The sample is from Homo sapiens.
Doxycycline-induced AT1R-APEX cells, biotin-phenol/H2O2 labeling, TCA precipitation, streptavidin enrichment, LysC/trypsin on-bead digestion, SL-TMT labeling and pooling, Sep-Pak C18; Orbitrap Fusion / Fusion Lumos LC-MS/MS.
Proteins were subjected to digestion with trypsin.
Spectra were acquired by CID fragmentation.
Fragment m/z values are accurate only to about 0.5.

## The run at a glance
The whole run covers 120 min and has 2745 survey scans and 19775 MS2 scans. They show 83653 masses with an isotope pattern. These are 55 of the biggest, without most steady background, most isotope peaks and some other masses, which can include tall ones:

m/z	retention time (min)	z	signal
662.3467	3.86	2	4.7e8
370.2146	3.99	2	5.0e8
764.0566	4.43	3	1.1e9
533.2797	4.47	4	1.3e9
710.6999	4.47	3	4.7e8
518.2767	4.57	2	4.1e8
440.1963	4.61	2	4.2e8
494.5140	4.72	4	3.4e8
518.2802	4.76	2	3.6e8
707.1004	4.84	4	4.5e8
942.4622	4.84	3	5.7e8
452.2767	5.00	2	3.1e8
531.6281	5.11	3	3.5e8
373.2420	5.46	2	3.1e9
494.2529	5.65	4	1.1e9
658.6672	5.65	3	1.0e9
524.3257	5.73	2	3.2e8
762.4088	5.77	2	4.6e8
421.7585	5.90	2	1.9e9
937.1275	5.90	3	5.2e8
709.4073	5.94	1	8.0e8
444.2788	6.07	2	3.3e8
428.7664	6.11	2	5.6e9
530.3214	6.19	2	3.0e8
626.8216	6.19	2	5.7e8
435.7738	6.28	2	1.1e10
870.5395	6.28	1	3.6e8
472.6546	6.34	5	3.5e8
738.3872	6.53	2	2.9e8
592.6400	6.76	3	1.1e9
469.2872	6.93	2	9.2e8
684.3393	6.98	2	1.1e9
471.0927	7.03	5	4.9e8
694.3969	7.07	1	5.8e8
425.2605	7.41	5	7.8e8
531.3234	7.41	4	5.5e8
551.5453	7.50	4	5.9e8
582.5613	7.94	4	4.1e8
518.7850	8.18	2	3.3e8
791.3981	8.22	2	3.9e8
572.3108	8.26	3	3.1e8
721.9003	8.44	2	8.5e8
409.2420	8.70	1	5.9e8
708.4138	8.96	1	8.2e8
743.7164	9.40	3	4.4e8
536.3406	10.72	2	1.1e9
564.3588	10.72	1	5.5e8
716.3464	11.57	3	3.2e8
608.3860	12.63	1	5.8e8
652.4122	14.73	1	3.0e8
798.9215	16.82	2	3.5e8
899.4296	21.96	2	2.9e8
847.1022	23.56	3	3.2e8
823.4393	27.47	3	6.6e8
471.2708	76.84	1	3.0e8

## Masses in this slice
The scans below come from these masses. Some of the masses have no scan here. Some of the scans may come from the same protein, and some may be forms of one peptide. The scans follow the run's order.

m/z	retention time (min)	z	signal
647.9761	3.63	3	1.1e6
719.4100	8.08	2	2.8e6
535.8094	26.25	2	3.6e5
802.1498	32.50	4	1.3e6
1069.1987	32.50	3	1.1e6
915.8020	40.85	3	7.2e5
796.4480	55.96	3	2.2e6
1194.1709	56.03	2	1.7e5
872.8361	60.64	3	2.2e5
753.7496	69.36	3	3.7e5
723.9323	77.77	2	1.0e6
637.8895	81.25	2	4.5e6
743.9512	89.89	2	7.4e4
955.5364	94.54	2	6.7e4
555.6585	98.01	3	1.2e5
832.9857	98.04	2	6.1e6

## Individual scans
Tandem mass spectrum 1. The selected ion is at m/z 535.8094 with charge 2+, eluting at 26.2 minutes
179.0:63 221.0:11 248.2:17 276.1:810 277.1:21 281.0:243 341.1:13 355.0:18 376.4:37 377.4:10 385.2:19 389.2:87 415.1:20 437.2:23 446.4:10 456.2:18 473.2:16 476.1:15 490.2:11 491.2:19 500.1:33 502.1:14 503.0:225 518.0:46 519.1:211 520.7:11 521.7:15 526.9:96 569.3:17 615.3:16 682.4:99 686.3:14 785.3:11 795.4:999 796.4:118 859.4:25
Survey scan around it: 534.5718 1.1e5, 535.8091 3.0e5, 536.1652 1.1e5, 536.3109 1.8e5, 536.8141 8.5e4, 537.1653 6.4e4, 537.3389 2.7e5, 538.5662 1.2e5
Top candidate: [TMT6plex]-EPIILPC[Carbamidomethyl] (fairly confident, 95%)
Fragment matches:
  179.0 y1
  276.1 y2
  389.2 y3
  682.4 b4
  795.4 b5
  526.9 prec-H2O++
  796.4 b5 13C

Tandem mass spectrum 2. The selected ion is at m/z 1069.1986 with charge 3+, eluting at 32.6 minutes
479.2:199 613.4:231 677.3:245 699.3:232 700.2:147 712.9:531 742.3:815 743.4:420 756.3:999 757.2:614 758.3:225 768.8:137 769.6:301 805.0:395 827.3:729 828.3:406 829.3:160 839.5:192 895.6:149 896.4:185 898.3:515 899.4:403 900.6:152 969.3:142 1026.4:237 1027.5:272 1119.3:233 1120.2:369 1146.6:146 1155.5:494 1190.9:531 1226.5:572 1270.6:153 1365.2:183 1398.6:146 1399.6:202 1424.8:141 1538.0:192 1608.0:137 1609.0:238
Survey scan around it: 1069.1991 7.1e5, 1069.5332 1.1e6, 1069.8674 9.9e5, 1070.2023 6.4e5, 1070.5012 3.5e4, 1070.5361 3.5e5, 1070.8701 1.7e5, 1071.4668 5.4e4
Top candidate: [TMT6plex]-GLAAAEPTANGGLALASIEDQGAAAGGYC[Carbamidomethyl]GSR (fairly confident, 90%)
Fragment matches:
  479.2 y4
  699.3 y6
  756.3 y7
  827.3 y8
  898.3 y9
  969.3 y10
  1026.4 y11
  1398.6 y14
  613.4 b5
  742.3 b6
  839.5 b7
  1608.0 b16
  1119.3 b22++
  895.6 b18-H2O++
  743.4 b6 13C
  757.2 y7 13C
  828.3 y8 13C

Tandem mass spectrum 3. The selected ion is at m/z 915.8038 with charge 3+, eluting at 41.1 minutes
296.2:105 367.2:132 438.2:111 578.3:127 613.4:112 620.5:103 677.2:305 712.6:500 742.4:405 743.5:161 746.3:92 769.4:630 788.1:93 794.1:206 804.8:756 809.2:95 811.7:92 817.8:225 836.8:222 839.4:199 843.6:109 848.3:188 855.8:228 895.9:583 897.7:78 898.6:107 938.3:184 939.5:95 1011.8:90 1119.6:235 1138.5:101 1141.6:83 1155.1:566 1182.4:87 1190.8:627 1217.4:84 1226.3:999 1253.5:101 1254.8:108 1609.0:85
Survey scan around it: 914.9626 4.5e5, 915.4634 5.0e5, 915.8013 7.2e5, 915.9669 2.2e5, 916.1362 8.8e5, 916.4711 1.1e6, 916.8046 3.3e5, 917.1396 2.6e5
Compared with scan 2, the neutral mass is about 460.18 Da lighter. The peaks in common include that scan's b5, b6 and b7. Shifted by that mass: scan 2's y7 to 296.2 (y3 here), y8 to 367.2 (y4 here), y9 to 438.2 (y5 here), y14 to 938.3 (y10 here).
Top candidate: [TMT6plex]-GLAAAEPTANGGLALASIEDQGAAAGGY (fairly confident, 90%)
Fragment matches:
  296.2 y3
  367.2 y4
  438.2 y5
  809.2 y9
  938.3 y10
  1138.5 y12
  613.4 b5
  742.4 b6
  839.4 b7
  1182.4 b11
  620.5 b12++
  712.6 b14++
  804.8 b16++
  848.3 b17++
  1155.1 b23++
  895.9 b18-H2O++
  677.2 b13++ or y8-NH3
  743.5 b6 13C
  939.5 y10 13C

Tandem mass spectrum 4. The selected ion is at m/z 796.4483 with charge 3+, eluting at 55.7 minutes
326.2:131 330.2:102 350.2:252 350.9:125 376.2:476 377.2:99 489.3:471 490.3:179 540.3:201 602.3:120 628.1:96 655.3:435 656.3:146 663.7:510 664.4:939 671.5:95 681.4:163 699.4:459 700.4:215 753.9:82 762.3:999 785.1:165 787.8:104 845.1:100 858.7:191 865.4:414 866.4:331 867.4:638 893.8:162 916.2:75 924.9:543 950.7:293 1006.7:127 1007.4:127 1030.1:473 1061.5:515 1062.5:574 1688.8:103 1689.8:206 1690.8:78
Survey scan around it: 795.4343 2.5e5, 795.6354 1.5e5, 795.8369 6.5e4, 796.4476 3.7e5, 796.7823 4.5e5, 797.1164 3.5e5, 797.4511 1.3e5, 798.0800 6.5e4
Top candidate: SELPLDPLPVPTEEGNPLLK[TMT6plex] (fairly confident, 90%)
Fragment matches:
  376.2 y1
  489.3 y2
  602.3 y3
  699.4 y4
  350.2 y4++
  663.7 y10++
  762.3 y12++
  867.4 y14++
  924.9 y15++
  330.2 b3
  540.3 b5
  655.3 b6
  865.4 b8
  1061.5 b10
  787.8 b15++
  1688.8 b16
  845.1 b16++
  893.8 b17++
  1006.7 b19++
  681.4 y4-H2O
  916.2 y15-NH3++
  377.2 y1 13C
  490.3 y2 13C
  656.3 b6 13C
  700.4 y4 13C

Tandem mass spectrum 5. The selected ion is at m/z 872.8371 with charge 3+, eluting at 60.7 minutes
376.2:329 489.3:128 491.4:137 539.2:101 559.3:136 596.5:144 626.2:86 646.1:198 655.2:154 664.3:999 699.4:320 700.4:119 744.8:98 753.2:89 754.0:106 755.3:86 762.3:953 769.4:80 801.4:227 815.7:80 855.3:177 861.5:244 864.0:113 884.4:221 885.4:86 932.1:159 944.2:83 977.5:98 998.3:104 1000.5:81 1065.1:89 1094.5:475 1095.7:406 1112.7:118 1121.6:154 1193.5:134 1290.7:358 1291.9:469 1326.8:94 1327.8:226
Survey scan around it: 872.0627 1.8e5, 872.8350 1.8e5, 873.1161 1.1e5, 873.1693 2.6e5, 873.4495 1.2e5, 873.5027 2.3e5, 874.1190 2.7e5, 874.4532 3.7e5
Compared with scan 4, this peptide measures about 229.17 Da heavier. Recurring here: scan 4's y1, y2, y4 and y12++. Shifted by that mass: scan 4's b3 to 559.3, b5 to 769.4, b6 to 884.4, b8 to 1094.5, b10 to 1290.7.
Top candidate: [TMT6plex]-SELPLDPLPVPTEEGNPLLK[TMT6plex] (fairly confident, 90%)
Fragment matches:
  376.2 y1
  489.3 y2
  699.4 y4
  1326.8 y10
  664.3 y10++
  762.3 y12++
  559.3 b3
  769.4 b5
  884.4 b6
  1094.5 b8
  596.5 b9++
  1290.7 b10
  646.1 b10++
  744.8 b12++
  1121.6 b19++
  700.4 y4 13C
  885.4 b6 13C
  1095.7 b8 13C

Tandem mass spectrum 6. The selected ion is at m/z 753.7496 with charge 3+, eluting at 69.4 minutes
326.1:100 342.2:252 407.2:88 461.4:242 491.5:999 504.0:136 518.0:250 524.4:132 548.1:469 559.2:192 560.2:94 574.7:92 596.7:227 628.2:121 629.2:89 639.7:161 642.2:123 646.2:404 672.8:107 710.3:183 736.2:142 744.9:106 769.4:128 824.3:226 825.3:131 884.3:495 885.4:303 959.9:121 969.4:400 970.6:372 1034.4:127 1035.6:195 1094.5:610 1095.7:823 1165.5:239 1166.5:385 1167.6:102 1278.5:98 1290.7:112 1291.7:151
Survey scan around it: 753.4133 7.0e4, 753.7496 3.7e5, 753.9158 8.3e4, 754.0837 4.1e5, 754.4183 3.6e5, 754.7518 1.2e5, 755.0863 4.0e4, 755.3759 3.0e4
Relative to scan 5, this peptide measures about 357.26 Da lighter. Recurring here: scan 5's b3, b5, b6, b8, b9++, b10, b10++ and b12++. Moved by the same mass: that scan's y4 to 342.2 (y3 here), y10 to 969.4 (y9 here).
Top candidate: [TMT6plex]-SELPLDPLPVPTEEGNPLL (fairly confident, 90%)
Fragment matches:
  342.2 y3
  642.2 y6
  969.4 y9
  1165.5 y11
  1278.5 y12
  559.2 b3
  769.4 b5
  884.3 b6
  1094.5 b8
  596.7 b9++
  1290.7 b10
  646.2 b10++
  744.9 b12++
  959.9 b16++
  560.2 b3 13C
  885.4 b6 13C

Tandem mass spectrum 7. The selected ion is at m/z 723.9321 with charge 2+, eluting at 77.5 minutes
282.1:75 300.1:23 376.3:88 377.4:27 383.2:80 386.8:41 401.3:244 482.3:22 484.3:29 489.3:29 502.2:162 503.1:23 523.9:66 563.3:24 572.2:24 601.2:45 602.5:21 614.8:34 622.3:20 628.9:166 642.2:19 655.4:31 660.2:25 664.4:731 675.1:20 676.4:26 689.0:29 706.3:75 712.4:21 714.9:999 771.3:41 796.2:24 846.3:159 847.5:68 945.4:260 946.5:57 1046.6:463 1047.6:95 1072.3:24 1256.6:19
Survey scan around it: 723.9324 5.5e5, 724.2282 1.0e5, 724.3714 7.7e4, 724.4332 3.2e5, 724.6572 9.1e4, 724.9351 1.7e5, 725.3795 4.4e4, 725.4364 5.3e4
Top candidate: [TMT6plex]-FLWGIVTPLAT (confident, 99%)
Fragment matches:
  401.3 y4
  502.2 y5
  601.2 y6
  771.3 y8
  676.4 b3
  846.3 b5
  945.4 b6
  1046.6 b7
  1256.6 b9
  383.2 y4-H2O
  484.3 y5-H2O
  714.9 prec-H2O++
  503.1 y5 13C
  847.5 b5 13C
  946.5 b6 13C
  1047.6 b7 13C

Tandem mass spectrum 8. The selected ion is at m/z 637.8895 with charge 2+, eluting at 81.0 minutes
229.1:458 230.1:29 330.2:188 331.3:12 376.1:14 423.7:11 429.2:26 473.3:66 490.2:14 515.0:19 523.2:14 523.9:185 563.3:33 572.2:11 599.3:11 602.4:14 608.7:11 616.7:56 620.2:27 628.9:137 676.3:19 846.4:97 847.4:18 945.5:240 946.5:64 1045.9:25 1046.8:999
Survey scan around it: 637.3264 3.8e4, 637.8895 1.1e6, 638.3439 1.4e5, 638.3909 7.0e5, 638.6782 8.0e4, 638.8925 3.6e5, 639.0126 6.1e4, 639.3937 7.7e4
Compared with scan 7, this peptide measures about 172.09 Da lighter. Recurring here: scan 7's b3, b5 and b6. Shifted by that mass: scan 7's y4 to 229.1 (y2 here), y5 to 330.2 (y3 here), y6 to 429.2 (y4 here).
Top candidate: [TMT6plex]-FLWGIVTPL (confident, 99%)
Fragment matches:
  229.1 y2
  330.2 y3
  429.2 y4
  490.2 b2
  676.3 b3
  846.4 b5
  945.5 b6
  628.9 prec-H2O++
  847.4 b5 13C
  946.5 b6 13C

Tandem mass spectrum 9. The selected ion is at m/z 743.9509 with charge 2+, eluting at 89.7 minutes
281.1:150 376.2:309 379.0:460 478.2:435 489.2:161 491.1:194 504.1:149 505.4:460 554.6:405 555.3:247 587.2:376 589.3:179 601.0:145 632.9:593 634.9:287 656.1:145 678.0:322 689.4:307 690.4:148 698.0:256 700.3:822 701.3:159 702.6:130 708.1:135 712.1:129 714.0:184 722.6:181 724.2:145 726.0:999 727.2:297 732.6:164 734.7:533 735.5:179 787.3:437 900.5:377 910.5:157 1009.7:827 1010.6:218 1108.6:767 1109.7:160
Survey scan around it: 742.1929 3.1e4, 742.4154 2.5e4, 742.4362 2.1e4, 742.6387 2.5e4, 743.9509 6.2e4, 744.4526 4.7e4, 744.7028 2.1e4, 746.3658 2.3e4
Top candidate: [TMT6plex]-MIILPLVVC[Carbamidomethyl]SL (confident, 99%)
Fragment matches:
  379.0 y3
  478.2 y4
  787.3 y7
  900.5 y8
  587.2 b3
  700.3 b4
  910.5 b6
  1009.7 b7
  1108.6 b8
  734.7 prec-H2O++
  701.3 b4 13C
  1010.6 b7 13C
  1109.7 b8 13C

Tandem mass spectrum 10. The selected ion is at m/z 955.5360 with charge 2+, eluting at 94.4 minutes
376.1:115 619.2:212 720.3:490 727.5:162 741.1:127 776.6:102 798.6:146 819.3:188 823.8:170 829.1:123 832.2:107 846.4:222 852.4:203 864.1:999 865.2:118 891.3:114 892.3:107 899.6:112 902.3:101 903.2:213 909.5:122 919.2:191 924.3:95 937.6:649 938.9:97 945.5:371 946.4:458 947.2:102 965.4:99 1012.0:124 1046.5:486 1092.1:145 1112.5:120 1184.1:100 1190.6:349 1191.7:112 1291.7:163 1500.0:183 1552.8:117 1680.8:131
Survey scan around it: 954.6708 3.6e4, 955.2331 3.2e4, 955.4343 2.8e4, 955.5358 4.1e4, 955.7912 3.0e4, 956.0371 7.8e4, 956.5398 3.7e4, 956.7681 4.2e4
Relative to scan 7, the neutral mass is about 463.21 Da heavier. Shared peaks include scan 7's b5, b6 and b7. Shifted by that mass: scan 7's y4 to 864.1 (y9 here), y5 to 965.4 (y10 here).
Top candidate: [TMT6plex]-FLWGIVTPLATAFGTS (fairly confident, 90%)
Fragment matches:
  864.1 y9
  965.4 y10
  846.4 b5
  945.5 b6
  1046.5 b7
  1500.0 b12
  946.4 prec-H2O++
  865.2 y9 13C

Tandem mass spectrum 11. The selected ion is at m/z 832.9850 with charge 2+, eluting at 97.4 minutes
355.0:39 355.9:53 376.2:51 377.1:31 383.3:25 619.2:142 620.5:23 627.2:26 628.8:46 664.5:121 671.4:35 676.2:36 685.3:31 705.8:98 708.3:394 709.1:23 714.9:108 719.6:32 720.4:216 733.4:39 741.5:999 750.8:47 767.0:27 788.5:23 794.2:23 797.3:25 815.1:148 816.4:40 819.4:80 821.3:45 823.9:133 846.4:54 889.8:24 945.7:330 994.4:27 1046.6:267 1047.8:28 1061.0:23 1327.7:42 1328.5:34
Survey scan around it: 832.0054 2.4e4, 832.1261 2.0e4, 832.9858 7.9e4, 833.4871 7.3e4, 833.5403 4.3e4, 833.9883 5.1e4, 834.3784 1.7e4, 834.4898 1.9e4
Compared with scan 7, the neutral mass is about 218.11 Da heavier. Shared peaks include that scan's b3, b5, b6 and b7. Shifted by that mass: scan 7's y4 to 619.2 (y6 here), y5 to 720.4 (y7 here), y6 to 819.4 (y8 here).
Top candidate: [TMT6plex]-FLWGIVTPLATAF (confident, 99%)
Fragment matches:
  619.2 y6
  720.4 y7
  819.4 y8
  676.2 b3
  733.4 b4
  846.4 b5
  945.7 b6
  1046.6 b7
  1327.7 b10
  823.9 prec-H2O++
  1328.5 b10 13C

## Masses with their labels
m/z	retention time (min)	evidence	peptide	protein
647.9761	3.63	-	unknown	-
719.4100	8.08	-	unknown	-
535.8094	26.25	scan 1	[TMT6plex]-EPIILPC[Carbamidomethyl]	TRIM9 (or a close relative)
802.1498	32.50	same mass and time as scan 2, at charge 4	[TMT6plex]-GLAAAEPTANGGLALASIEDQGAAAGGYC[Carbamidomethyl]GSR	SLC1A5
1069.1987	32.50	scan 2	[TMT6plex]-GLAAAEPTANGGLALASIEDQGAAAGGYC[Carbamidomethyl]GSR	SLC1A5
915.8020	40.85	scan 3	[TMT6plex]-GLAAAEPTANGGLALASIEDQGAAAGGY	SLC1A5
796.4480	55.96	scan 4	SELPLDPLPVPTEEGNPLLK[TMT6plex]	SLC1A5
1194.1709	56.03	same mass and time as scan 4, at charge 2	SELPLDPLPVPTEEGNPLLK[TMT6plex]	SLC1A5
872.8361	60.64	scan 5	[TMT6plex]-SELPLDPLPVPTEEGNPLLK[TMT6plex]	SLC1A5
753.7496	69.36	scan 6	[TMT6plex]-SELPLDPLPVPTEEGNPLL	SLC1A5
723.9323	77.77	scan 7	[TMT6plex]-FLWGIVTPLAT	SLC1A5
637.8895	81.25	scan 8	[TMT6plex]-FLWGIVTPL	SLC1A5
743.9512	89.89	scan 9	[TMT6plex]-MIILPLVVC[Carbamidomethyl]SL	SLC1A5 (or a close relative)
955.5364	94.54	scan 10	[TMT6plex]-FLWGIVTPLATAFGTS	SLC1A5
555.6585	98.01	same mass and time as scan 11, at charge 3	[TMT6plex]-FLWGIVTPLATAF	SLC1A5
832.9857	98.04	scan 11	[TMT6plex]-FLWGIVTPLATAF	SLC1A5

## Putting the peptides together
- Scans 2, 3, 4, 5, 6, 7, 8, 9, 10 and 11: 9 peptides of Neutral amino acid transporter B(0) (SLC1A5, Q15758). These scans cover residues 11-42, 102-112, 336-351 and 503-522 of its 541 residues. 1 of the peptides could also come from a close relative.